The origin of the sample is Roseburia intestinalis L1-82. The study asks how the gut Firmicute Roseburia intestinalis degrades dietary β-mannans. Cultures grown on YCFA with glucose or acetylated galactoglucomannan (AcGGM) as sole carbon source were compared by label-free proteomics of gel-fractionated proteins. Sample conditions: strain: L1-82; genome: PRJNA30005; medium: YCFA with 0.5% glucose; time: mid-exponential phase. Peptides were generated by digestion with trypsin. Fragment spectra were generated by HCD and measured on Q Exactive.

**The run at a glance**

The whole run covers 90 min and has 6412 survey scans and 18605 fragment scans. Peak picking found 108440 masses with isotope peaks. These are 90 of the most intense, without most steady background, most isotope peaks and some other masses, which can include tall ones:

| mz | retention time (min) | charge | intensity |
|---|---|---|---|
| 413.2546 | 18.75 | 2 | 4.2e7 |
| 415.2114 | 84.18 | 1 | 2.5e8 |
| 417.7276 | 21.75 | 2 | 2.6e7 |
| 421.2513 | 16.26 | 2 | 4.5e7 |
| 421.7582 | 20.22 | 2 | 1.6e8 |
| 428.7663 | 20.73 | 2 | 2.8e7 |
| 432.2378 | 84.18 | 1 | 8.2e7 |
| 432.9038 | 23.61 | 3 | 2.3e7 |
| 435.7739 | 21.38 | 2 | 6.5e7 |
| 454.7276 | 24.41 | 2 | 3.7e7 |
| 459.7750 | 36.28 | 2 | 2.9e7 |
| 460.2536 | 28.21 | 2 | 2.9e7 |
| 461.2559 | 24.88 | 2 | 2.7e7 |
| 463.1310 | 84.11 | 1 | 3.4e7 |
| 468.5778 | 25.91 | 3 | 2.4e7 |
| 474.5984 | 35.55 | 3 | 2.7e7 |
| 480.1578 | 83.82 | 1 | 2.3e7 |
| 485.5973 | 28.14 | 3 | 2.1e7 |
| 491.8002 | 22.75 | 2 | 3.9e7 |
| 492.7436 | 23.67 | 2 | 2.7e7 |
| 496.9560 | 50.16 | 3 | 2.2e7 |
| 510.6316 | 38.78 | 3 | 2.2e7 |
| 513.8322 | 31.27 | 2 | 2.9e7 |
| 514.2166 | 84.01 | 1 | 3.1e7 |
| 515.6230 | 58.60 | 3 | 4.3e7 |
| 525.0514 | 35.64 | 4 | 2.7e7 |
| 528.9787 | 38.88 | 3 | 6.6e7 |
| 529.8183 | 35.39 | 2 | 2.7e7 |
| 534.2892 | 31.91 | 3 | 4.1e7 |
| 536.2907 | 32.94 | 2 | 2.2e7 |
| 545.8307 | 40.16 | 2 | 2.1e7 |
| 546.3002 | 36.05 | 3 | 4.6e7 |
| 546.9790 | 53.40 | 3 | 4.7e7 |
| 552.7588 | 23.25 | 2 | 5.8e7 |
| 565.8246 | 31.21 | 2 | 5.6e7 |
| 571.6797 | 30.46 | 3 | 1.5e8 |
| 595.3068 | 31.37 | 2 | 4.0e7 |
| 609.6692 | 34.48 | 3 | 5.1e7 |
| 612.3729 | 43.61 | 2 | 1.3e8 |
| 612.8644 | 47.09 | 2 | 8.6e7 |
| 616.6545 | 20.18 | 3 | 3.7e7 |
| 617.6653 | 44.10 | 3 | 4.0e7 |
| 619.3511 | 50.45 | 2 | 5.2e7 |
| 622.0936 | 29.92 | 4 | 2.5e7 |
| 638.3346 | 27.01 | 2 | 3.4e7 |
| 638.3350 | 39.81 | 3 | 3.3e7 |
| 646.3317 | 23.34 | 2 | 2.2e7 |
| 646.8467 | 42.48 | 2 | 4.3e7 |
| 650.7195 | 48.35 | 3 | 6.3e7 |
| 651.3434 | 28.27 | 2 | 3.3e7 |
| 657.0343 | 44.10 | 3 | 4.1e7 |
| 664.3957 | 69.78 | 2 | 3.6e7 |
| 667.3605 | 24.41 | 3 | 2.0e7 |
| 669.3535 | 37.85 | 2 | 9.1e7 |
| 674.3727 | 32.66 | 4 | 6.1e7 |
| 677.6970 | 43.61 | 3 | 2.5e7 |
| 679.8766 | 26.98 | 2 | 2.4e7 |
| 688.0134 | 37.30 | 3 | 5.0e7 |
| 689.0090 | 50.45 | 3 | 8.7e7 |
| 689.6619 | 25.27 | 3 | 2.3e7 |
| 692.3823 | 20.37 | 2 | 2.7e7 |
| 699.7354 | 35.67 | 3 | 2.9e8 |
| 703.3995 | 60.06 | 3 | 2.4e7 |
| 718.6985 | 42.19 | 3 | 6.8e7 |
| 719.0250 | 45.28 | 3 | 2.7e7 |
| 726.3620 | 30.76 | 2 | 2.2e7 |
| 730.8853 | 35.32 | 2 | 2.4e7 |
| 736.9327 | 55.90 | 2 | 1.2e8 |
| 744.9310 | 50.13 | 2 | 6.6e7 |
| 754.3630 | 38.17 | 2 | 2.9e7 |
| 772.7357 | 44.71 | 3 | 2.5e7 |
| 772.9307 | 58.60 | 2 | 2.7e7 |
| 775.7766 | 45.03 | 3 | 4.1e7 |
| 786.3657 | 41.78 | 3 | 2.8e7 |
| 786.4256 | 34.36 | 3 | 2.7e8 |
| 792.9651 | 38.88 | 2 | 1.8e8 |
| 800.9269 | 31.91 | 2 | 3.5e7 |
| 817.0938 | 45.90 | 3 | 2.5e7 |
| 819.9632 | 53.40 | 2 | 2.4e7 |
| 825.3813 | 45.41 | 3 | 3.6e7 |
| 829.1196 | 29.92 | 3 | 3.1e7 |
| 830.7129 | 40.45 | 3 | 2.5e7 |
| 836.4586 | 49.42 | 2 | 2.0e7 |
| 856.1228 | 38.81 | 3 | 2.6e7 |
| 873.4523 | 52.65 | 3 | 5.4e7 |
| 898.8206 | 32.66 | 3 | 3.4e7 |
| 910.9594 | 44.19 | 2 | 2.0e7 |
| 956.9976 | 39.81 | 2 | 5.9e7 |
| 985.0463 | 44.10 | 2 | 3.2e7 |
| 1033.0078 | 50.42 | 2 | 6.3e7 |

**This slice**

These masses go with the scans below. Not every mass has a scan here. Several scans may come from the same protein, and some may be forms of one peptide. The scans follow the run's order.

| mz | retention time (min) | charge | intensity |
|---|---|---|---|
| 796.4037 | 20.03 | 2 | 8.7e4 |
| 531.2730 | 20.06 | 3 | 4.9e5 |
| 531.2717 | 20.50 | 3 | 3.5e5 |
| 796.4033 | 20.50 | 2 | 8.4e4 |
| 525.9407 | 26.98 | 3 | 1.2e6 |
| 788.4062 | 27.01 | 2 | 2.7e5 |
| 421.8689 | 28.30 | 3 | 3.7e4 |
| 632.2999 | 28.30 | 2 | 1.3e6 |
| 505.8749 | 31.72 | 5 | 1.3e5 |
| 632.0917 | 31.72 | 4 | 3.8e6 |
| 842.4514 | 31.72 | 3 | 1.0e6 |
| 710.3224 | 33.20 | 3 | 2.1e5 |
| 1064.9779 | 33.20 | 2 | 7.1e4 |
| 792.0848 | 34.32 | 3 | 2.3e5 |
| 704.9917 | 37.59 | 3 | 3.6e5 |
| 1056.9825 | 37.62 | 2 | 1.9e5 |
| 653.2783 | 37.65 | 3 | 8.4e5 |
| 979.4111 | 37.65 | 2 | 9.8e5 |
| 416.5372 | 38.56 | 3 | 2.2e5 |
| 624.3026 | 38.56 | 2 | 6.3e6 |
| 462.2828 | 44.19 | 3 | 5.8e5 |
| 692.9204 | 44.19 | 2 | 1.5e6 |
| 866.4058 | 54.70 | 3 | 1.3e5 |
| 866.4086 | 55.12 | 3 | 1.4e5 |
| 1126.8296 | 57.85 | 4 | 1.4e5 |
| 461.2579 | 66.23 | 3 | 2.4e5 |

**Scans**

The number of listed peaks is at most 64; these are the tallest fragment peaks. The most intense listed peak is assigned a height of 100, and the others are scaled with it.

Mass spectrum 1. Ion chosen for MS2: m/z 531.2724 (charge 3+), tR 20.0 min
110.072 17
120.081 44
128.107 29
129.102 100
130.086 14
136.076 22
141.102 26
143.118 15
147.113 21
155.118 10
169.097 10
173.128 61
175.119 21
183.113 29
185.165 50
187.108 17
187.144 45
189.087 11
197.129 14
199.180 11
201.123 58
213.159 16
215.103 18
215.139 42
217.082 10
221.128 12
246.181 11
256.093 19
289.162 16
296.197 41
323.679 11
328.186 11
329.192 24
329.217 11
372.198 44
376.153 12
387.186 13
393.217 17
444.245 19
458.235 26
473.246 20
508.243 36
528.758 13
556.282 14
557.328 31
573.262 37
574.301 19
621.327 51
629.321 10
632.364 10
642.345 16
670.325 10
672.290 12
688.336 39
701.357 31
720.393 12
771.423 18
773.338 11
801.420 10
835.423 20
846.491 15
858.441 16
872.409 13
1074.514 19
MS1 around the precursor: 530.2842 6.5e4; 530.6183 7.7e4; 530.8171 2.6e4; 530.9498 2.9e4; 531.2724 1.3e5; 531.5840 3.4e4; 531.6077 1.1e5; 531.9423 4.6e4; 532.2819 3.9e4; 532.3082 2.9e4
Peak annotations: {"147.113": "y1 +K", "246.181": "y2 +V", "393.217": "y3 +M[Oxidation]", "508.243": "y4 +D", "621.327": "y5 +L", "720.393": "y6 +V", "835.423": "y7 +D", "201.123": "b2 +VT", "329.217": "b3 +K", "444.245": "b4 +D", "629.321": "b6 +NA", "872.409": "b8 +QD", "129.102": "y1-18", "130.086": "y1-17", "557.328": "y5-64", "771.423": "y7-64", "183.113": "b2-18", "173.128": "a2", "328.186": "int. DVL", "376.153": "int. LDM[Oxidation]"}
Putative peptide: VTKDNAQDVLDM[Oxidation]VK - near certain, 99%

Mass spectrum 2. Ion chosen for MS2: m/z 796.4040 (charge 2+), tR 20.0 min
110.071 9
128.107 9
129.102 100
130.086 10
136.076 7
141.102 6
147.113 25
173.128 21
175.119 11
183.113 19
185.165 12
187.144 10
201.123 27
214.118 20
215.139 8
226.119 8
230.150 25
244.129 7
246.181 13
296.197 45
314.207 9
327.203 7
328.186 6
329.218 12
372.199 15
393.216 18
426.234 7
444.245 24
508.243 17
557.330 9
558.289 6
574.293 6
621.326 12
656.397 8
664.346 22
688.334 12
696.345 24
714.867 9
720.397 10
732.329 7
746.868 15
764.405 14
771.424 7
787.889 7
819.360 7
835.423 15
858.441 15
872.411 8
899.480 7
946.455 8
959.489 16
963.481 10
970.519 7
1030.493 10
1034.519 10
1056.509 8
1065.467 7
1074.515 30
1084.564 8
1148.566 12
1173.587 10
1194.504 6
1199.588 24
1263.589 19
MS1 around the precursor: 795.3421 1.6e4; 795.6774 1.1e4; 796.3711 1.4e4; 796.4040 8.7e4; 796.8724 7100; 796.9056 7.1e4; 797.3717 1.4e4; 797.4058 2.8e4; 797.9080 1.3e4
Same neutral mass as scan 1, at another charge and at about the same time. Recurring here: scan 1's b8, y1, y2, y3, y4, y5, y6 and y7.
Peak annotations: {"147.113": "y1 +K", "246.181": "y2 +V", "393.216": "y3 +M[Oxidation]", "508.243": "y4 +D", "621.326": "y5 +L", "720.397": "y6 +V", "835.423": "y7 +D", "963.481": "y8 +Q", "1034.519": "y9 +A", "1148.566": "y10 +N", "1263.589": "y11 +D", "696.345": "y12(2+) +K", "746.868": "y13(2+) +T", "201.123": "b2 +VT", "329.218": "b3 +K", "444.245": "b4 +D", "558.289": "b5 +N", "872.411": "b8 +AQD", "1084.564": "b10 +VL", "1199.588": "b11 +D", "129.102": "y1-18", "130.086": "y1-17", "557.330": "y5-64", "656.397": "y6-64", "771.424": "y7-64", "899.480": "y8-64", "946.455": "y8-17", "970.519": "y9-64", "664.346": "y12-64(2+)", "714.867": "y13-64(2+)", "183.113": "b2-18", "426.234": "b4-18", "173.128": "a2", "764.405": "precursor-64(2+)", "787.889": "precursor-17(2+)", "230.150": "int. TK", "244.129": "int. KD", "328.186": "int. DVL"}
Putative peptide: VTKDNAQDVLDM[Oxidation]VK - near certain, 99%

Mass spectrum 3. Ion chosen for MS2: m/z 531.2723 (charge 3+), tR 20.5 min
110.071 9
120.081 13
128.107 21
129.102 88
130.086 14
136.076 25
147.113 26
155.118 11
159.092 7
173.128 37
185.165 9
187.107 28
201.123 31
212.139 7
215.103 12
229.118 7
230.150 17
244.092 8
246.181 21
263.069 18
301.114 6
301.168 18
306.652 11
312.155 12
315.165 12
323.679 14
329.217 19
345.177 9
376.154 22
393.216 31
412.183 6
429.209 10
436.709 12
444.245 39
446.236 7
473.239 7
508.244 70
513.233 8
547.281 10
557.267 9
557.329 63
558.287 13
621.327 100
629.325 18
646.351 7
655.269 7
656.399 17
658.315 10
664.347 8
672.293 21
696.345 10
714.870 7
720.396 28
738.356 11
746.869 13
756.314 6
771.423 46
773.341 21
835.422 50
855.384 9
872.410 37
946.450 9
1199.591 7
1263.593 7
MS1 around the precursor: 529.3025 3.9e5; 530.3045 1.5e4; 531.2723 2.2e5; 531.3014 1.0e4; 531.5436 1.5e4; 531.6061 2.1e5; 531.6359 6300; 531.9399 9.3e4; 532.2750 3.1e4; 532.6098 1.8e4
Same precursor as scan 1. Shared peaks include scan 1's b8, y1, y2, y3, y4, y5, y6 and y7.
Peak annotations: {"147.113": "y1 +K", "246.181": "y2 +V", "393.216": "y3 +M[Oxidation]", "508.244": "y4 +D", "621.327": "y5 +L", "720.396": "y6 +V", "835.422": "y7 +D", "1263.593": "y11", "696.345": "y12(2+) +K", "746.869": "y13(2+) +T", "201.123": "b2 +VT", "329.217": "b3 +K", "444.245": "b4 +D", "558.287": "b5 +N", "629.325": "b6 +A", "315.165": "b6(2+)", "872.410": "b8 +QD", "436.709": "b8(2+)", "1199.591": "b11 +VLD", "129.102": "y1-18", "130.086": "y1-17", "557.329": "y5-64", "656.399": "y6-64", "771.423": "y7-64", "946.450": "y8-17", "473.239": "y8-18(2+)", "664.347": "y12-64(2+)", "714.870": "y13-64(2+)", "738.356": "y13-17(2+)", "306.652": "b6-17(2+)", "855.384": "b8-17", "173.128": "a2", "187.107": "int. DV-28", "212.139": "int. TK-18", "215.103": "int. DV", "229.118": "int. LD", "230.150": "int. TK", "244.092": "int. QD", "263.069": "int. DM[Oxidation]", "301.114": "int. DNA", "345.177": "int. TKD", "376.154": "int. LDM[Oxidation]", "429.209": "int. KDNA"}
Putative peptide: VTKDNAQDVLDM[Oxidation]VK - near certain, 99%

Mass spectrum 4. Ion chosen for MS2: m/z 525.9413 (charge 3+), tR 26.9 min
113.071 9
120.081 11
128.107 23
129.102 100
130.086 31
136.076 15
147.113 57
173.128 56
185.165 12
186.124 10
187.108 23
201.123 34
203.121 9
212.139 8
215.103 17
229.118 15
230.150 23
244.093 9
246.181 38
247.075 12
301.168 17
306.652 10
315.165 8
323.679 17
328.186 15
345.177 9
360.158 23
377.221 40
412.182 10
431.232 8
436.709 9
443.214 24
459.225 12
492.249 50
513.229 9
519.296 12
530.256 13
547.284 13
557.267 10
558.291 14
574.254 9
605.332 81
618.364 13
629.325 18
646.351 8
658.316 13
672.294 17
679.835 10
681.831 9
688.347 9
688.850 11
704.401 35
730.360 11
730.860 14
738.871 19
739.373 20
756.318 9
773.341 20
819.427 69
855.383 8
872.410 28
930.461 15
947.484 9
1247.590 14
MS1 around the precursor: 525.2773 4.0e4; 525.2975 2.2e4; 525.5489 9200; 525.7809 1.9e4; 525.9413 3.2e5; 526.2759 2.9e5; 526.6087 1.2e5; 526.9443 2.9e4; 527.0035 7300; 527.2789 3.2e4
Compared with scan 2, the neutral mass is about 15.99 Da lighter. Recurring here: scan 2's b2, b5, b8, y1 and y2. Moved by the same mass: that scan's y3 to 377.221, y4 to 492.249, y5 to 605.332, y6 to 704.401, y7 to 819.427.
Peak annotations: {"147.113": "y1 +K", "246.181": "y2 +V", "377.221": "y3 +M", "492.249": "y4 +D", "605.332": "y5 +L", "704.401": "y6 +V", "819.427": "y7 +D", "947.484": "y8 +Q", "1247.590": "y11 +DNA", "688.347": "y12(2+) +K", "738.871": "y13(2+) +T", "201.123": "b2 +VT", "558.291": "b5 +KDN", "629.325": "b6 +A", "315.165": "b6(2+)", "872.410": "b8 +QD", "436.709": "b8(2+)", "129.102": "y1-18", "130.086": "y1-17", "930.461": "y8-17", "679.835": "y12-17(2+)", "730.360": "y13-17(2+)", "306.652": "b6-17(2+)", "739.373": "b7-18", "855.383": "b8-17", "173.128": "a2", "187.108": "int. DV-28", "212.139": "int. TK-18", "215.103": "int. DV", "229.118": "int. LD", "230.150": "int. TK", "244.093": "int. QD", "247.075": "int. DM", "328.186": "int. DVL", "345.177": "int. TKD", "360.158": "int. LDM", "443.214": "int. DVLD", "459.225": "int. VLDM", "688.850": "y12(2+) 13C", "730.860": "y13-17(2+) 13C"}
Putative peptide: VTKDNAQDVLDMVK - near certain, 99%

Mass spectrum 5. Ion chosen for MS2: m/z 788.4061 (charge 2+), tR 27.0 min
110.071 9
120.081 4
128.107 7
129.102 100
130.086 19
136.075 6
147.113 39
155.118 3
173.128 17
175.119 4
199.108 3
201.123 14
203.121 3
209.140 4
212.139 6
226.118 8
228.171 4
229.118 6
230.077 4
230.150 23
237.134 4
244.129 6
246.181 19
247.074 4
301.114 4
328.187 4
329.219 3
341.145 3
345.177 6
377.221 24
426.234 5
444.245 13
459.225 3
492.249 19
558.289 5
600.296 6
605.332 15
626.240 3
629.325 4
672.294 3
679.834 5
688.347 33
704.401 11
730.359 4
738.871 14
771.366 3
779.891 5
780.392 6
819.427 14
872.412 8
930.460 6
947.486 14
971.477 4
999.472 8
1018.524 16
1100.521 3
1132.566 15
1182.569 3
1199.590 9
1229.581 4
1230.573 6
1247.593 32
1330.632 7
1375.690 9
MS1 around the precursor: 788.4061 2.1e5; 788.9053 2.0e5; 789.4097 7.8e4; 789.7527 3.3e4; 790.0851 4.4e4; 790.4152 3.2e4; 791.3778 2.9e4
The same neutral mass as scan 4, in a different charge state and at about the same time. Shared peaks include that scan's y4, y5, y6, y7, y8, y11, y12(2+) and y13(2+).
Peak annotations: {"147.113": "y1 +K", "246.181": "y2 +V", "377.221": "y3 +M", "492.249": "y4 +D", "605.332": "y5 +L", "704.401": "y6 +V", "819.427": "y7 +D", "947.486": "y8 +Q", "1018.524": "y9 +A", "1132.566": "y10 +N", "1247.593": "y11 +D", "1375.690": "y12 +K", "688.347": "y12(2+)", "738.871": "y13(2+) +T", "201.123": "b2 +VT", "329.219": "b3 +K", "444.245": "b4 +D", "558.289": "b5 +N", "629.325": "b6 +A", "872.412": "b8 +QD", "971.477": "b9 +V", "1199.590": "b11 +LD", "600.296": "b11(2+)", "1330.632": "b12 +M", "129.102": "y1-18", "130.086": "y1-17", "228.171": "y2-18", "930.460": "y8-17", "1229.581": "y11-18", "1230.573": "y11-17", "679.834": "y12-17(2+)", "730.359": "y13-17(2+)", "426.234": "b4-18", "1182.569": "b11-17", "173.128": "a2", "779.891": "precursor-17(2+)", "212.139": "int. TK-18", "229.118": "int. LD", "230.077": "int. DN", "230.150": "int. TK", "244.129": "int. KD", "247.074": "int. DM", "301.114": "int. DNA", "328.187": "int. DVL", "345.177": "int. TKD", "459.225": "int. VLDM", "780.392": "precursor-17(2+) 13C"}
Putative peptide: VTKDNAQDVLDMVK - near certain, 99%

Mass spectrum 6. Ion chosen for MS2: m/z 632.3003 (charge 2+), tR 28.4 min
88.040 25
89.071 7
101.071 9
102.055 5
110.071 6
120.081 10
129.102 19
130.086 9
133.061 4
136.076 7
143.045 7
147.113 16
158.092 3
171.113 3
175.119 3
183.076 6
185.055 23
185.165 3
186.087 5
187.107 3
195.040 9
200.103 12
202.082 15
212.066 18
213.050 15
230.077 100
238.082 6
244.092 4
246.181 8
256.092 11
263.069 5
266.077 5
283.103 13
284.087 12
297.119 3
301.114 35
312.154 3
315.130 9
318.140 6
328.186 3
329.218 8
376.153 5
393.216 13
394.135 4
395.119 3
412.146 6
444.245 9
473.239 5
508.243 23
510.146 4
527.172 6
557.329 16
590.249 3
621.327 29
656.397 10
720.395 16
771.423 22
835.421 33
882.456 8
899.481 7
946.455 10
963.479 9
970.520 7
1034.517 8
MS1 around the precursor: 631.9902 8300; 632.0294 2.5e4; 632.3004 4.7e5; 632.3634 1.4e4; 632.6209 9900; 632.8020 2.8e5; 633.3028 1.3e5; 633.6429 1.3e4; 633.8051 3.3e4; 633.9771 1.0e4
Relative to scan 2, the neutral mass is about 328.21 Da lighter. The peaks in common include that scan's y2, y3, y4, y5, y6, y7, y8 and y9. Moved by the same mass: scan 2's b5 to 230.077 (b2 here).
Peak annotations: {"147.113": "y1 +K", "246.181": "y2 +V", "393.216": "y3 +M[Oxidation]", "508.243": "y4 +D", "621.327": "y5 +L", "720.395": "y6 +V", "835.421": "y7 +D", "963.479": "y8 +Q", "1034.517": "y9 +A", "230.077": "b2 +DN", "301.114": "b3 +A", "129.102": "y1-18", "130.086": "y1-17", "329.218": "y3-64", "444.245": "y4-64", "557.329": "y5-64", "656.397": "y6-64", "771.423": "y7-64", "899.481": "y8-64", "946.455": "y8-17", "473.239": "y8-18(2+)", "970.520": "y9-64", "212.066": "b2-18", "213.050": "b2-17", "283.103": "b3-18", "284.087": "b3-17", "412.146": "b4-17", "527.172": "b5-17", "88.040": "a1", "202.082": "a2", "158.092": "int. NA-28", "186.087": "int. NA", "200.103": "int. AQ", "244.092": "int. QD", "263.069": "int. DM[Oxidation]", "315.130": "int. AQD", "328.186": "int. DVL", "376.153": "int. LDM[Oxidation]", "101.071": "immonium Q"}
Putative peptide: DNAQDVLDM[Oxidation]VK - near certain, 99%

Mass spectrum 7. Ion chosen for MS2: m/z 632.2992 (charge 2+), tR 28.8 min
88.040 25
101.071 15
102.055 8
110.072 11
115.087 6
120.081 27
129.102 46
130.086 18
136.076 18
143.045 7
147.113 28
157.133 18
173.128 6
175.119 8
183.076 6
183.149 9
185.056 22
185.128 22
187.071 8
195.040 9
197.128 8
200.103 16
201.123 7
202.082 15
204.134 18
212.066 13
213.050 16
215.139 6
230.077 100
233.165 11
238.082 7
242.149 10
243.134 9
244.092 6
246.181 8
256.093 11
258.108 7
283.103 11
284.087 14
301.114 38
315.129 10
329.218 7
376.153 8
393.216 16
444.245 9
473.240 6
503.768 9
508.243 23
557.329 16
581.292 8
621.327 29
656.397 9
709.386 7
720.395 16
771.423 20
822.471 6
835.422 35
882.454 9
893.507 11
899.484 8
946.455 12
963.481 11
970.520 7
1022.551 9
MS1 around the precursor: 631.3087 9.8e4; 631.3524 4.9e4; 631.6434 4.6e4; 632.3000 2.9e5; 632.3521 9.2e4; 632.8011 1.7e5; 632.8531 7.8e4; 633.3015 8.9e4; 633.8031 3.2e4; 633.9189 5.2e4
The same precursor as scan 6 and at about the same time. Recurring here: scan 6's y1, y2, y3, y4, y5, y6, y7 and y8.
Peak annotations: {"147.113": "y1 +K", "246.181": "y2 +V", "393.216": "y3 +M[Oxidation]", "508.243": "y4 +D", "621.327": "y5 +L", "720.395": "y6 +V", "835.422": "y7 +D", "963.481": "y8 +Q", "230.077": "b2 +DN", "301.114": "b3 +A", "129.102": "y1-18", "130.086": "y1-17", "329.218": "y3-64", "444.245": "y4-64", "557.329": "y5-64", "656.397": "y6-64", "771.423": "y7-64", "899.484": "y8-64", "946.455": "y8-17", "473.240": "y8-18(2+)", "970.520": "y9-64", "212.066": "b2-18", "213.050": "b2-17", "283.103": "b3-18", "284.087": "b3-17", "88.040": "a1", "202.082": "a2", "200.103": "int. AQ", "244.092": "int. QD", "315.129": "int. AQD", "376.153": "int. LDM[Oxidation]", "101.071": "immonium Q"}
Putative peptide: DNAQDVLDM[Oxidation]VK - near certain, 99%

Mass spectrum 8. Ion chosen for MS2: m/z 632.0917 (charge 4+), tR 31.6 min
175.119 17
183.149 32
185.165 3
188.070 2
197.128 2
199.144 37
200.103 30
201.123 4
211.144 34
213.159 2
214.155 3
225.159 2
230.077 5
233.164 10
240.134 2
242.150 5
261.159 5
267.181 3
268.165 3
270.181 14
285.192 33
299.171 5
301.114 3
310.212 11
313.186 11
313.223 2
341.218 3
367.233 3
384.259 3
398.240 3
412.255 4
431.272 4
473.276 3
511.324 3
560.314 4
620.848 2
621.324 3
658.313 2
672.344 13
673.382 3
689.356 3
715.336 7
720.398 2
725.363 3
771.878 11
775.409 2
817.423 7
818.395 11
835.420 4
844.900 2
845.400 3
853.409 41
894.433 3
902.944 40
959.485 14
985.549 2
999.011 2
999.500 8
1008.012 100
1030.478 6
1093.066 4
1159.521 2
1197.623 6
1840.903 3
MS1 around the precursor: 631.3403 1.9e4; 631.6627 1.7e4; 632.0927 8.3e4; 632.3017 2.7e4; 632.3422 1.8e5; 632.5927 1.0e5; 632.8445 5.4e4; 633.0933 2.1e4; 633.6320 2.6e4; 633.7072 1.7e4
Peak annotations: {"175.119": "y1 +R", "431.272": "y3 +QK", "560.314": "y4 +E", "689.356": "y5 +E", "818.395": "y6 +E", "1030.478": "y8 +PD", "1159.521": "y9 +E", "658.313": "y10(2+) +R", "715.336": "y11(2+) +N", "771.878": "y12(2+) +I", "853.409": "y13(2+) +Y", "902.944": "y14(2+) +V", "959.485": "y15(2+) +L", "1008.012": "y16(2+) +P", "672.344": "y16(3+)", "1093.066": "y18(2+) +GI", "199.144": "b2 +VV", "270.181": "b3 +A", "341.218": "b4 +A", "398.240": "b5 +G", "511.324": "b6 +I", "844.900": "y13-17(2+)", "894.433": "y14-17(2+)", "999.011": "y16-18(2+)", "999.500": "y16-17(2+)", "313.223": "a4", "183.149": "int. IP-28", "185.165": "int. LV-28", "200.103": "int. AAG", "211.144": "int. IP", "213.159": "int. LV", "242.150": "int. VAA", "268.165": "int. GIP", "299.171": "int. VAAG", "310.212": "int. PLV", "313.186": "int. AAGI", "473.276": "int. PLVY", "845.400": "y13-17(2+) 13C"}
Putative peptide: VVAAGIPLVYINREPDEEEQKR - near certain, 99%

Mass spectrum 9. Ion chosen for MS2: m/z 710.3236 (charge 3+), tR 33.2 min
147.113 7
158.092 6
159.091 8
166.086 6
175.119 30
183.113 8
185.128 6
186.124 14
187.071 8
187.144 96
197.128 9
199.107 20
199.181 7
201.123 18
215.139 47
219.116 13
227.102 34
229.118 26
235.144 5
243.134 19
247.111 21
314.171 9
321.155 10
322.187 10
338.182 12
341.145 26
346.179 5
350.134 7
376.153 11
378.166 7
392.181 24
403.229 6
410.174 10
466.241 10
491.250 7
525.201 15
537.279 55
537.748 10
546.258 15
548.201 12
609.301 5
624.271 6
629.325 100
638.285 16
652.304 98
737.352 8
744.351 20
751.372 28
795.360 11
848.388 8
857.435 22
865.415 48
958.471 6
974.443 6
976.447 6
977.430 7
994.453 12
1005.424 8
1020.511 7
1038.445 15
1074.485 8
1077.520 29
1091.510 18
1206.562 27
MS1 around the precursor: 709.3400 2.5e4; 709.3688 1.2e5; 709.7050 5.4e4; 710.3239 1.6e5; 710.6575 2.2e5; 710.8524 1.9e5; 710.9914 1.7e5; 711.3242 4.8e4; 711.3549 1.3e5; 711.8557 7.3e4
Peak annotations: {"175.119": "y1 +R", "338.182": "y2 +Y", "466.241": "y3 +Q", "537.279": "y4 +A", "652.304": "y5 +D", "751.372": "y6 +V", "865.415": "y7 +N", "994.453": "y8 +E", "1091.510": "y9 +P", "546.258": "y9(2+)", "229.118": "b2 +ID", "392.181": "b3 +Y", "491.250": "b4 +V", "638.285": "b5 +M[Oxidation]", "737.352": "b6 +V", "1038.445": "b9 +EGD", "158.092": "y1-17", "321.155": "y2-17", "976.447": "y8-18", "977.430": "y8-17", "1074.485": "y9-17", "537.748": "y9-17(2+)", "848.388": "b7-18", "974.443": "b9-64", "201.123": "a2", "187.071": "int. EG", "199.107": "int. PE-28", "219.116": "int. VM[Oxidation]-28", "227.102": "int. PE", "247.111": "int. VM[Oxidation]", "341.145": "int. PEN", "346.179": "int. VM[Oxidation]V", "376.153": "int. M[Oxidation]VE", "378.166": "int. DYV", "410.174": "int. YVM[Oxidation]", "525.201": "int. DYVM[Oxidation]"}
Putative peptide: IDYVM[Oxidation]VEGDPENVDAQYR - near certain, 99%
Looks chimeric with: TLEGYLDPEVER (2+), giving b2 215.139, y3 403.229, y5 629.325, y6 744.351, y7 857.435, y9 1077.520, y10 1206.562

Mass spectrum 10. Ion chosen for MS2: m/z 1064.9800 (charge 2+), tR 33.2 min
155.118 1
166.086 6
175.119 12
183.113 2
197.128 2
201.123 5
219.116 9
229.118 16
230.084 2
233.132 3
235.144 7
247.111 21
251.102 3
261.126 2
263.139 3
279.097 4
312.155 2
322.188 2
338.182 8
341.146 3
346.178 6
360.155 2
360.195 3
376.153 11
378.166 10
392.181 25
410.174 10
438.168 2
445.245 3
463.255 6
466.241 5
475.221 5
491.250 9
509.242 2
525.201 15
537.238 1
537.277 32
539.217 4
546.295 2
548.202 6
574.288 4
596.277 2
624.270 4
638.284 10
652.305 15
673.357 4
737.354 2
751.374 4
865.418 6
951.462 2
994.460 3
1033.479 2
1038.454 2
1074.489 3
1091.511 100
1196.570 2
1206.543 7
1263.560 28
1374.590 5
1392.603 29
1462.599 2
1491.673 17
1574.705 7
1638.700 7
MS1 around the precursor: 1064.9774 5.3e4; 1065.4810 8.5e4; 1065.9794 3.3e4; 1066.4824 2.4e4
The same neutral mass as scan 9, at another charge and at about the same time. The peaks in common include scan 9's y2, y3, y4, y5, y6, y7, y8 and y9.
Peak annotations: {"175.119": "y1 +R", "338.182": "y2 +Y", "466.241": "y3 +Q", "537.277": "y4 +A", "652.305": "y5 +D", "751.374": "y6 +V", "865.418": "y7 +N", "994.460": "y8 +E", "1091.511": "y9 +P", "1206.543": "y10 +D", "1263.560": "y11 +G", "1392.603": "y12 +E", "1491.673": "y13 +V", "1638.700": "y14 +M[Oxidation]", "229.118": "b2 +ID", "392.181": "b3 +Y", "491.250": "b4 +V", "638.284": "b5 +M[Oxidation]", "737.354": "b6 +V", "1038.454": "b9 +EGD", "1074.489": "y9-17", "1374.590": "y12-18", "1574.705": "y14-64", "574.288": "b5-64", "673.357": "b6-64", "201.123": "a2", "463.255": "a4", "219.116": "int. VM[Oxidation]-28", "235.144": "int. YV-28", "247.111": "int. VM[Oxidation]", "251.102": "int. DY-28", "263.139": "int. YV", "279.097": "int. DY", "341.146": "int. PEN", "346.178": "int. VM[Oxidation]V", "376.153": "int. M[Oxidation]VE", "378.166": "int. DYV", "410.174": "int. YVM[Oxidation]", "475.221": "int. VM[Oxidation]VE", "509.242": "int. YVM[Oxidation]V", "525.201": "int. DYVM[Oxidation]"}
Putative peptide: IDYVM[Oxidation]VEGDPENVDAQYR - near certain, 99%

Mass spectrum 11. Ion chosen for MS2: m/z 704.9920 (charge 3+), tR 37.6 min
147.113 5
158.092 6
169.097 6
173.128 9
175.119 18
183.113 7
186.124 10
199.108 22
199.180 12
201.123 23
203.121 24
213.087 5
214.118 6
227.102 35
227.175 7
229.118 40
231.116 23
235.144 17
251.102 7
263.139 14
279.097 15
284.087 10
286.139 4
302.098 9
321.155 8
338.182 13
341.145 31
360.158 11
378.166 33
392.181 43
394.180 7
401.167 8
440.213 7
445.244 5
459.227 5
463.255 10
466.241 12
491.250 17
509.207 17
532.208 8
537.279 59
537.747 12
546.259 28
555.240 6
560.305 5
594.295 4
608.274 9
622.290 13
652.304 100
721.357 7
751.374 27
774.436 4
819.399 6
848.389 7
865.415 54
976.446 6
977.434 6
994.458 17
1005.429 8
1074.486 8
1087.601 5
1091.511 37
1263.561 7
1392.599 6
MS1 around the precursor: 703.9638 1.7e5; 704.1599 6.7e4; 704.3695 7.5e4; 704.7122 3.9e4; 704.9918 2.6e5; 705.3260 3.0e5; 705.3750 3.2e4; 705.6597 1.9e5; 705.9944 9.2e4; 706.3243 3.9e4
Against scan 10, this peptide measures about 15.99 Da lighter. Recurring here: that scan's y4, y5, y6, y7, y8, y9, y11 and y12. Shifted by that mass: that scan's b5 to 622.290, b6 to 721.357.
Peak annotations: {"175.119": "y1 +R", "338.182": "y2 +Y", "466.241": "y3 +Q", "537.279": "y4 +A", "652.304": "y5 +D", "751.374": "y6 +V", "865.415": "y7 +N", "994.458": "y8 +E", "1091.511": "y9 +P", "546.259": "y9(2+)", "1263.561": "y11 +GD", "1392.599": "y12 +E", "229.118": "b2 +ID", "392.181": "b3 +Y", "491.250": "b4 +V", "622.290": "b5 +M", "721.357": "b6 +V", "158.092": "y1-17", "321.155": "y2-17", "848.389": "y7-17", "976.446": "y8-18", "977.434": "y8-17", "1074.486": "y9-17", "537.747": "y9-17(2+)", "201.123": "a2", "463.255": "a4", "594.295": "a5", "186.124": "int. NV-28", "199.108": "int. PE-28", "203.121": "int. VM-28", "213.087": "int. DP", "214.118": "int. NV", "227.102": "int. PE", "231.116": "int. VM", "235.144": "int. YV-28", "251.102": "int. DY-28", "263.139": "int. YV", "279.097": "int. DY", "284.087": "int. EGD-18", "286.139": "int. VEG", "302.098": "int. EGD", "341.145": "int. PEN", "360.158": "int. MVE", "378.166": "int. DYV", "394.180": "int. YVM", "401.167": "int. VEGD", "440.213": "int. PENV", "459.227": "int. VMVE", "509.207": "int. DYVM", "555.240": "int. PENVD"}
Putative peptide: IDYVMVEGDPENVDAQYR - near certain, 99%

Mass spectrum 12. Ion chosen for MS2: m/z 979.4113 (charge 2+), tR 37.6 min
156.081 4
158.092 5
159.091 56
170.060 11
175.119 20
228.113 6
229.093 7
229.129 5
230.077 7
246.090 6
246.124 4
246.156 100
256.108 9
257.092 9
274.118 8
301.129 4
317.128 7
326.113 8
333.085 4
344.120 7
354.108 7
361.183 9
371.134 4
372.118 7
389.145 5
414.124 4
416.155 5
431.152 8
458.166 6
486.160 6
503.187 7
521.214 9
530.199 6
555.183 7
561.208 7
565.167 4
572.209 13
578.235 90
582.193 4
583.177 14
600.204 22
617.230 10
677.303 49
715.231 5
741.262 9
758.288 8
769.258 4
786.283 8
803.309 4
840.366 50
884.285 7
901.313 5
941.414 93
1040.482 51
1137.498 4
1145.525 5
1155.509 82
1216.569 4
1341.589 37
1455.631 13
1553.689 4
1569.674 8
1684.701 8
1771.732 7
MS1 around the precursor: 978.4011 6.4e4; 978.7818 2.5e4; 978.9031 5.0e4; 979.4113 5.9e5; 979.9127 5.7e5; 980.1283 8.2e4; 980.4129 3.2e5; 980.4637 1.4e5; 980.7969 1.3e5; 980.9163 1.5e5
Peak annotations: {"175.119": "y1 +R", "246.156": "y2 +A", "361.183": "y3 +D", "521.214": "y4 +C[Carbamidomethyl]", "578.235": "y5 +G", "677.303": "y6 +V", "840.366": "y7 +Y", "941.414": "y8 +T", "1040.482": "y9 +V", "1155.509": "y10 +D", "1341.589": "y11 +W", "1455.631": "y12 +N", "1569.674": "y13 +N", "1684.701": "y14 +D", "1771.732": "y15 +S", "274.118": "b2 +WS", "389.145": "b3 +D", "503.187": "b4 +N", "617.230": "b5 +N", "803.309": "b6 +W", "158.092": "y1-17", "229.129": "y2-17", "561.208": "y5-17", "1137.498": "y10-18", "256.108": "b2-18", "371.134": "b3-18", "486.160": "b4-17", "600.204": "b5-17", "786.283": "b6-17", "901.313": "b7-17", "246.124": "a2", "229.093": "int. NN", "230.077": "int. DN", "301.129": "int. NW", "317.128": "int. VGC[Carbamidomethyl]", "333.085": "int. GC[Carbamidomethyl]D", "344.120": "int. DNN", "416.155": "int. NWD", "431.152": "int. SDNN", "530.199": "int. DNNW", "159.091": "immonium W"}
Putative peptide: WSDNNWDVTYVGC[Carbamidomethyl]DAR - near certain, 99%

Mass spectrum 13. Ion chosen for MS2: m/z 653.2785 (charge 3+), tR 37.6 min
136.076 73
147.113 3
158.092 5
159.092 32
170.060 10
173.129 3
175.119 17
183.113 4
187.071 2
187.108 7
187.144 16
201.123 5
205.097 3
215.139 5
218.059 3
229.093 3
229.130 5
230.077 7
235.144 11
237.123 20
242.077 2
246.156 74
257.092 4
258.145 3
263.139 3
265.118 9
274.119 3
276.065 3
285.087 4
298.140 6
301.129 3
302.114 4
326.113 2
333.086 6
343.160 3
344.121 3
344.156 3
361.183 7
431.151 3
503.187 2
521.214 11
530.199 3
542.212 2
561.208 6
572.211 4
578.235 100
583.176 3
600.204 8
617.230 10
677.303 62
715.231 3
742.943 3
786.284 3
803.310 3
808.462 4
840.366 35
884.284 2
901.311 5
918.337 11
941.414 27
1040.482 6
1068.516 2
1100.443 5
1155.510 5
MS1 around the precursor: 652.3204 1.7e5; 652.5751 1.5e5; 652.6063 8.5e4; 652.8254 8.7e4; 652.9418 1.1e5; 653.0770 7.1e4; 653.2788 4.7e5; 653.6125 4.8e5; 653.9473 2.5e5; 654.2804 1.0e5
Same neutral mass as scan 12, at another charge and at about the same time. Recurring here: scan 12's y3, y4, y5, y6, y7, y8, y9 and y10.
Peak annotations: {"175.119": "y1 +R", "246.156": "y2 +A", "361.183": "y3 +D", "521.214": "y4 +C[Carbamidomethyl]", "578.235": "y5 +G", "677.303": "y6 +V", "840.366": "y7 +Y", "941.414": "y8 +T", "1040.482": "y9 +V", "1155.510": "y10 +D", "274.119": "b2 +WS", "503.187": "b4 +DN", "617.230": "b5 +N", "803.310": "b6 +W", "918.337": "b7 +D", "158.092": "y1-17", "229.130": "y2-17", "344.156": "y3-17", "561.208": "y5-17", "600.204": "b5-17", "786.284": "b6-17", "901.311": "b7-17", "1100.443": "b9-18", "173.129": "int. VT-28", "183.113": "int. VT-18", "187.071": "int. DA", "201.123": "int. VT", "218.059": "int. GC[Carbamidomethyl]", "229.093": "int. NN", "230.077": "int. DN", "235.144": "int. YV-28", "237.123": "int. TY-28", "263.139": "int. YV", "265.118": "int. TY", "276.065": "int. C[Carbamidomethyl]D", "301.129": "int. NW", "302.114": "int. WD", "333.086": "int. GC[Carbamidomethyl]D", "344.121": "int. DNN", "431.151": "int. SDNN", "530.199": "int. DNNW", "136.076": "immonium Y", "159.092": "immonium W"}
Putative peptide: WSDNNWDVTYVGC[Carbamidomethyl]DAR - near certain, 99%

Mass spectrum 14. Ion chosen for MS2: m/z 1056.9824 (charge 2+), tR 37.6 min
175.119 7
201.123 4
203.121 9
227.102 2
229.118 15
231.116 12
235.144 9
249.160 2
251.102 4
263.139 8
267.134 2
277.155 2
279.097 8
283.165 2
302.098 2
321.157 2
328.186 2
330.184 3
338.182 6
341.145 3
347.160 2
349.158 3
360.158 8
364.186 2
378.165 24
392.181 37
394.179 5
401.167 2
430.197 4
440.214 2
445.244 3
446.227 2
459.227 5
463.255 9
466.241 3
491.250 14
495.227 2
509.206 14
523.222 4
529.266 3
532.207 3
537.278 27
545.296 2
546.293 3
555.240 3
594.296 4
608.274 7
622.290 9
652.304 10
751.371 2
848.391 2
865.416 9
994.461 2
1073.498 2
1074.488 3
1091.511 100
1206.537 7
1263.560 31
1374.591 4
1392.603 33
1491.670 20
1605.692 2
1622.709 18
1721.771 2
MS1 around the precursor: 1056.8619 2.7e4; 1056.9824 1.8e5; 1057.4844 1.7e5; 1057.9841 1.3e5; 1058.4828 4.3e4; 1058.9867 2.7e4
The same neutral mass as scan 11, in a different charge state and at about the same time. Recurring here: that scan's y4, y5, y6, y7, y8, y9, y11 and y12.
Peak annotations: {"175.119": "y1 +R", "338.182": "y2 +Y", "466.241": "y3 +Q", "537.278": "y4 +A", "652.304": "y5 +D", "751.371": "y6 +V", "865.416": "y7 +N", "994.461": "y8 +E", "1091.511": "y9 +P", "1206.537": "y10 +D", "1263.560": "y11 +G", "1392.603": "y12 +E", "1491.670": "y13 +V", "1622.709": "y14 +M", "1721.771": "y15 +V", "229.118": "b2 +ID", "392.181": "b3 +Y", "491.250": "b4 +V", "622.290": "b5 +M", "321.157": "y2-17", "848.391": "y7-17", "1073.498": "y9-18", "1074.488": "y9-17", "1374.591": "y12-18", "1605.692": "y14-17", "201.123": "a2", "364.186": "a3", "463.255": "a4", "594.296": "a5", "203.121": "int. VM-28", "227.102": "int. PE", "231.116": "int. VM", "235.144": "int. YV-28", "251.102": "int. DY-28", "263.139": "int. YV", "279.097": "int. DY", "302.098": "int. EGD", "330.184": "int. VMV", "341.145": "int. PEN", "360.158": "int. MVE", "378.165": "int. DYV", "394.179": "int. YVM", "401.167": "int. VEGD", "440.214": "int. PENV", "459.227": "int. VMVE", "509.206": "int. DYVM", "555.240": "int. PENVD"}
Putative peptide: IDYVMVEGDPENVDAQYR - near certain, 99%

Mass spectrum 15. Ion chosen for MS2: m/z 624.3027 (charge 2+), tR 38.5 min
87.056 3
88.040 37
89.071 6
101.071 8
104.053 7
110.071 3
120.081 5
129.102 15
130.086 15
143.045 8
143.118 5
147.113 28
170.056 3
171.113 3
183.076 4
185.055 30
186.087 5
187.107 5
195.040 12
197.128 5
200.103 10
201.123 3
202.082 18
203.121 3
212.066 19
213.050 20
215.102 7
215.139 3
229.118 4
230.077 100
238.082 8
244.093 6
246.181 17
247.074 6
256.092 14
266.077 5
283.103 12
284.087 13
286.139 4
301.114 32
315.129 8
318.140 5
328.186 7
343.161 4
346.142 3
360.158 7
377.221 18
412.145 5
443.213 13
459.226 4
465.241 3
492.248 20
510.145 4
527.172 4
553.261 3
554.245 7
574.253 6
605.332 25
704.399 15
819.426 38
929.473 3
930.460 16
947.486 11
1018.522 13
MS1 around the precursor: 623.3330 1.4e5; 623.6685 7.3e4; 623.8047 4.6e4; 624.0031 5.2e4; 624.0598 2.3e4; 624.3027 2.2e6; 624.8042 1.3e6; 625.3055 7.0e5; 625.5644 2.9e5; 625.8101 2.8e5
Against scan 7, this peptide measures about 15.99 Da lighter. Recurring here: that scan's b2, b3, y1 and y2. Moved by the same mass: scan 7's y3 to 377.221, y4 to 492.248, y5 to 605.332, y6 to 704.399, y7 to 819.426.
Peak annotations: {"147.113": "y1 +K", "246.181": "y2 +V", "377.221": "y3 +M", "492.248": "y4 +D", "605.332": "y5 +L", "704.399": "y6 +V", "819.426": "y7 +D", "947.486": "y8 +Q", "1018.522": "y9 +A", "230.077": "b2 +DN", "301.114": "b3 +A", "129.102": "y1-18", "130.086": "y1-17", "929.473": "y8-18", "930.460": "y8-17", "465.241": "y8-18(2+)", "212.066": "b2-18", "213.050": "b2-17", "283.103": "b3-18", "284.087": "b3-17", "412.145": "b4-17", "527.172": "b5-17", "88.040": "a1", "202.082": "a2", "186.087": "int. NA", "187.107": "int. DV-28", "200.103": "int. AQ", "201.123": "int. LD-28", "215.102": "int. DV", "229.118": "int. LD", "244.093": "int. QD", "247.074": "int. DM", "315.129": "int. AQD", "328.186": "int. DVL", "343.161": "int. QDV", "346.142": "int. DMV", "360.158": "int. LDM", "443.213": "int. DVLD", "459.226": "int. VLDM", "87.056": "immonium N", "101.071": "immonium Q", "104.053": "immonium M"}
Putative peptide: DNAQDVLDMVK - near certain, 99%

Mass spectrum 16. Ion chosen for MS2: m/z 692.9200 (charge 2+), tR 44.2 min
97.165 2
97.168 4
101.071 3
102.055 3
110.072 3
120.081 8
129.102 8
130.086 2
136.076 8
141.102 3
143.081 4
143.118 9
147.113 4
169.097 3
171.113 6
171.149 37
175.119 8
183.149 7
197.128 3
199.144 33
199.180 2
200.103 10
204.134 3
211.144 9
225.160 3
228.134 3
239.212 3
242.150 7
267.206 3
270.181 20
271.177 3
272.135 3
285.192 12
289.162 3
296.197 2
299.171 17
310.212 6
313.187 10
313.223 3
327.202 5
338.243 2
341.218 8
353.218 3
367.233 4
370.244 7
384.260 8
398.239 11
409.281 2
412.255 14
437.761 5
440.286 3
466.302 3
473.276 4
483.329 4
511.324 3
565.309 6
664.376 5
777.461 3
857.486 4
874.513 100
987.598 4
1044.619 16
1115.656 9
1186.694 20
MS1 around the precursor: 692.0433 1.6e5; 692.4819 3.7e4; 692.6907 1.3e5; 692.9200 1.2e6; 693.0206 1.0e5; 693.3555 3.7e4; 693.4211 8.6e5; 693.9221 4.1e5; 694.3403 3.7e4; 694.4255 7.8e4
Against scan 8, the neutral mass is about 1140.51 Da lighter. The peaks in common include that scan's b2, b3, b4, b5, b6 and y1. Moved by the same mass, divided by the ion's charge: that scan's y16(2+) to 437.761 (y7(2+) here).
Peak annotations: {"175.119": "y1 +R", "289.162": "y2 +N", "565.309": "y4 +YI", "664.376": "y5 +V", "777.461": "y6 +L", "874.513": "y7 +P", "437.761": "y7(2+)", "987.598": "y8 +I", "1044.619": "y9 +G", "1115.656": "y10 +A", "1186.694": "y11 +A", "199.144": "b2 +VV", "270.181": "b3 +A", "341.218": "b4 +A", "398.239": "b5 +G", "511.324": "b6 +I", "272.135": "y2-17", "857.486": "y7-17", "171.149": "a2", "313.223": "a4", "370.244": "a5", "483.329": "a6", "143.081": "int. AA", "143.118": "int. VA-28", "171.113": "int. VA", "183.149": "int. IP-28", "200.103": "int. AAG", "211.144": "int. IP", "228.134": "int. IN", "242.150": "int. VAA", "299.171": "int. VAAG", "310.212": "int. PLV", "313.187": "int. AAGI", "473.276": "int. PLVY", "136.076": "immonium Y"}
Putative peptide: VVAAGIPLVYINR - near certain, 99%

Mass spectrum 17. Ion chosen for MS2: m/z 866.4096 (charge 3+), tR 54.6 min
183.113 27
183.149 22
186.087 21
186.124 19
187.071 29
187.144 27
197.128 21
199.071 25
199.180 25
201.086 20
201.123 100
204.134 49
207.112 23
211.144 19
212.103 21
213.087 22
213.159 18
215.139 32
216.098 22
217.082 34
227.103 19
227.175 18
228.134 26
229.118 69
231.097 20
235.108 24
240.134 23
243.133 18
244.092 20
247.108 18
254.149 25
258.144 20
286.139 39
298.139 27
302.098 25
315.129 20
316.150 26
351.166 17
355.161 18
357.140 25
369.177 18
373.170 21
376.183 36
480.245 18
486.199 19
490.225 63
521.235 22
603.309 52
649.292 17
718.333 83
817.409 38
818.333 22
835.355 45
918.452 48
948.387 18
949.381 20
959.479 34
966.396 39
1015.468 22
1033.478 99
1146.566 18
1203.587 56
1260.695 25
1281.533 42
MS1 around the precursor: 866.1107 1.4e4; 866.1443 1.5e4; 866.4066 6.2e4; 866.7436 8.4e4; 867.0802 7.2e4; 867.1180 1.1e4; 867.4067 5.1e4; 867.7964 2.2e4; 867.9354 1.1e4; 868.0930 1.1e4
Peak annotations: {"204.134": "y2 +GK", "376.183": "y4 +GN[Deamidated]", "490.225": "y5 +N", "603.309": "y6 +L", "718.333": "y7 +D", "817.409": "y8 +V", "918.452": "y9 +T", "1033.478": "y10 +D", "1146.566": "y11 +L", "1203.587": "y12 +G", "216.098": "b2 +QS", "521.235": "b5 +GTF", "649.292": "b6 +Q", "835.355": "b8 +GE", "966.396": "b9 +M", "1281.533": "b12 +ISD", "186.124": "y2-18", "1015.468": "y10-18", "199.071": "b2-17", "357.140": "b4-17", "818.333": "b8-17", "948.387": "b9-18", "183.113": "int. IS-18", "186.087": "int. QG", "187.071": "int. GE", "201.123": "int. IS", "217.082": "int. DT", "228.134": "int. LN", "229.118": "int. DL", "286.139": "int. DLG", "298.139": "int. ISD-18", "315.129": "int. QGE", "316.150": "int. ISD", "373.170": "int. SDLG"}
Putative peptide: QSGTFQGEMISDLGLDTVDLNGN[Deamidated]GK - near certain, 98%

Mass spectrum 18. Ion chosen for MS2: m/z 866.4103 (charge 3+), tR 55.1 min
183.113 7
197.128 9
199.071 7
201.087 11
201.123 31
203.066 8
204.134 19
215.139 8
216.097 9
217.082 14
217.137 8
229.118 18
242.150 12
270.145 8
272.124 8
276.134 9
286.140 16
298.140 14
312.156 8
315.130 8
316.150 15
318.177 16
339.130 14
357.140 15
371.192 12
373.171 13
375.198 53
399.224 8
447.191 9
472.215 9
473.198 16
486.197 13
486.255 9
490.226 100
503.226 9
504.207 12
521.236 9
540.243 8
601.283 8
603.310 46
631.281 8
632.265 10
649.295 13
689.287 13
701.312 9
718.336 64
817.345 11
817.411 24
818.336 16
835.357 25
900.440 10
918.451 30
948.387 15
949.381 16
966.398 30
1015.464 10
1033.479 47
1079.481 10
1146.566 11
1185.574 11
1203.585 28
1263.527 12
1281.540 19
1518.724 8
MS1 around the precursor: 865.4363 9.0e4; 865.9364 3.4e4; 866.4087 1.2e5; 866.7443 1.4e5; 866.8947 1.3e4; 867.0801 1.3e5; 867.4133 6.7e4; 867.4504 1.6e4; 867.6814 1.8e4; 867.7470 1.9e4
The same precursor as scan 17. A modification may sit on another residue here, which would move the fragments between the two sites. Recurring here: that scan's y5, y6, y7, y8, y9, y10, y11 and y12.
Peak annotations: {"204.134": "y2 +GK", "318.177": "y3 +N", "375.198": "y4 +G", "490.226": "y5 +N[Deamidated]", "603.310": "y6 +L", "718.336": "y7 +D", "817.411": "y8 +V", "918.451": "y9 +T", "1033.479": "y10 +D", "1146.566": "y11 +L", "1203.585": "y12 +G", "1518.724": "y15 +SDL", "216.097": "b2 +QS", "521.236": "b5 +GTF", "649.295": "b6 +Q", "835.357": "b8 +GE", "966.398": "b9 +M", "1079.481": "b10 +I", "1281.540": "b12 +SD", "473.198": "y5-17", "701.312": "y7-17", "900.440": "y9-18", "1015.464": "y10-18", "1185.574": "y12-18", "199.071": "b2-17", "357.140": "b4-17", "503.226": "b5-18", "504.207": "b5-17", "631.281": "b6-18", "632.265": "b6-17", "689.287": "b7-17", "817.345": "b8-18", "818.336": "b8-17", "948.387": "b9-18", "949.381": "b9-17", "1263.527": "b12-18", "183.113": "int. IS-18", "201.123": "int. IS", "203.066": "int. SD", "217.082": "int. DT", "229.118": "int. DL", "276.134": "int. FQ", "286.140": "int. DLG", "298.140": "int. ISD-18", "315.130": "int. QGE", "316.150": "int. ISD", "373.171": "int. SDLG", "399.224": "int. DLGL", "447.191": "int. MISD"}
Putative peptide: QSGTFQGEMISDLGLDTVDLN[Deamidated]GNGK - near certain, 98%

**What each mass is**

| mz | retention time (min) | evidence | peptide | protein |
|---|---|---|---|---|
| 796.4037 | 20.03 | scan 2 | VTKDNAQDVLDM[Oxidation]VK | D-galactose/methyl-galactoside binding periplasmic protein MglB (C7G6J4) |
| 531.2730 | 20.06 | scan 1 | VTKDNAQDVLDM[Oxidation]VK | D-galactose/methyl-galactoside binding periplasmic protein MglB (C7G6J4) |
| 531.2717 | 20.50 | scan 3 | VTKDNAQDVLDM[Oxidation]VK | D-galactose/methyl-galactoside binding periplasmic protein MglB (C7G6J4) |
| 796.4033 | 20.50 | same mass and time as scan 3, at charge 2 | VTKDNAQDVLDM[Oxidation]VK | D-galactose/methyl-galactoside binding periplasmic protein MglB (C7G6J4) |
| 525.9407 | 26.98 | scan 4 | VTKDNAQDVLDMVK | D-galactose/methyl-galactoside binding periplasmic protein MglB (C7G6J4) |
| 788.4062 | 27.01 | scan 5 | VTKDNAQDVLDMVK | D-galactose/methyl-galactoside binding periplasmic protein MglB (C7G6J4) |
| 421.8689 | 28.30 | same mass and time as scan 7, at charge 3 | DNAQDVLDM[Oxidation]VK | D-galactose/methyl-galactoside binding periplasmic protein MglB (C7G6J4) |
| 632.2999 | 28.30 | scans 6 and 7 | DNAQDVLDM[Oxidation]VK | D-galactose/methyl-galactoside binding periplasmic protein MglB (C7G6J4) |
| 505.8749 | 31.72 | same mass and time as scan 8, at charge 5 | VVAAGIPLVYINREPDEEEQKR | D-galactose/methyl-galactoside binding periplasmic protein MglB (C7G6J4) |
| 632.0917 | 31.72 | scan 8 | VVAAGIPLVYINREPDEEEQKR | D-galactose/methyl-galactoside binding periplasmic protein MglB (C7G6J4) |
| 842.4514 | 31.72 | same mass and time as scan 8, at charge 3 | VVAAGIPLVYINREPDEEEQKR | D-galactose/methyl-galactoside binding periplasmic protein MglB (C7G6J4) |
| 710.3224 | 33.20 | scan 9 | IDYVM[Oxidation]VEGDPENVDAQYR | D-galactose/methyl-galactoside binding periplasmic protein MglB (C7G6J4) |
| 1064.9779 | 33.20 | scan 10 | IDYVM[Oxidation]VEGDPENVDAQYR | D-galactose/methyl-galactoside binding periplasmic protein MglB (C7G6J4) |
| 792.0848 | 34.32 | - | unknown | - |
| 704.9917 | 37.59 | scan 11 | IDYVMVEGDPENVDAQYR | D-galactose/methyl-galactoside binding periplasmic protein MglB (C7G6J4) |
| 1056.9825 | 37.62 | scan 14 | IDYVMVEGDPENVDAQYR | D-galactose/methyl-galactoside binding periplasmic protein MglB (C7G6J4) |
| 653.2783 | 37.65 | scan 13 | WSDNNWDVTYVGC[Carbamidomethyl]DAR | D-galactose/methyl-galactoside binding periplasmic protein MglB (C7G6J4) |
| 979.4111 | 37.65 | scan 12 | WSDNNWDVTYVGC[Carbamidomethyl]DAR | D-galactose/methyl-galactoside binding periplasmic protein MglB (C7G6J4) |
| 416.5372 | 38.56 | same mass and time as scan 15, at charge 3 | DNAQDVLDMVK | D-galactose/methyl-galactoside binding periplasmic protein MglB (C7G6J4) |
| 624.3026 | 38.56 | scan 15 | DNAQDVLDMVK | D-galactose/methyl-galactoside binding periplasmic protein MglB (C7G6J4) |
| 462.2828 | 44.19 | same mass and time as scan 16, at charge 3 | VVAAGIPLVYINR | D-galactose/methyl-galactoside binding periplasmic protein MglB (C7G6J4) |
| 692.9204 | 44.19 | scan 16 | VVAAGIPLVYINR | D-galactose/methyl-galactoside binding periplasmic protein MglB (C7G6J4) |
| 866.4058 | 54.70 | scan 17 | QSGTFQGEMISDLGLDTVDLNGN[Deamidated]GK | D-galactose/methyl-galactoside binding periplasmic protein MglB (C7G6J4) |
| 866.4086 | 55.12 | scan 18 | QSGTFQGEMISDLGLDTVDLN[Deamidated]GNGK | D-galactose/methyl-galactoside binding periplasmic protein MglB (C7G6J4) |
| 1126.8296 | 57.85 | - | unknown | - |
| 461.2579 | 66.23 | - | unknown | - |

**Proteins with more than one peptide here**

- Scans 1, 2, 3, 4, 5, 6, 7, 8, 9, 10, 11, 12, 13, 14, 15, 16, 17 and 18: 7 peptides of D-galactose/methyl-galactoside binding periplasmic protein MglB (mglB_1, C7G6J4). These scans cover residues 157-237 and 370-383 of its 383 residues.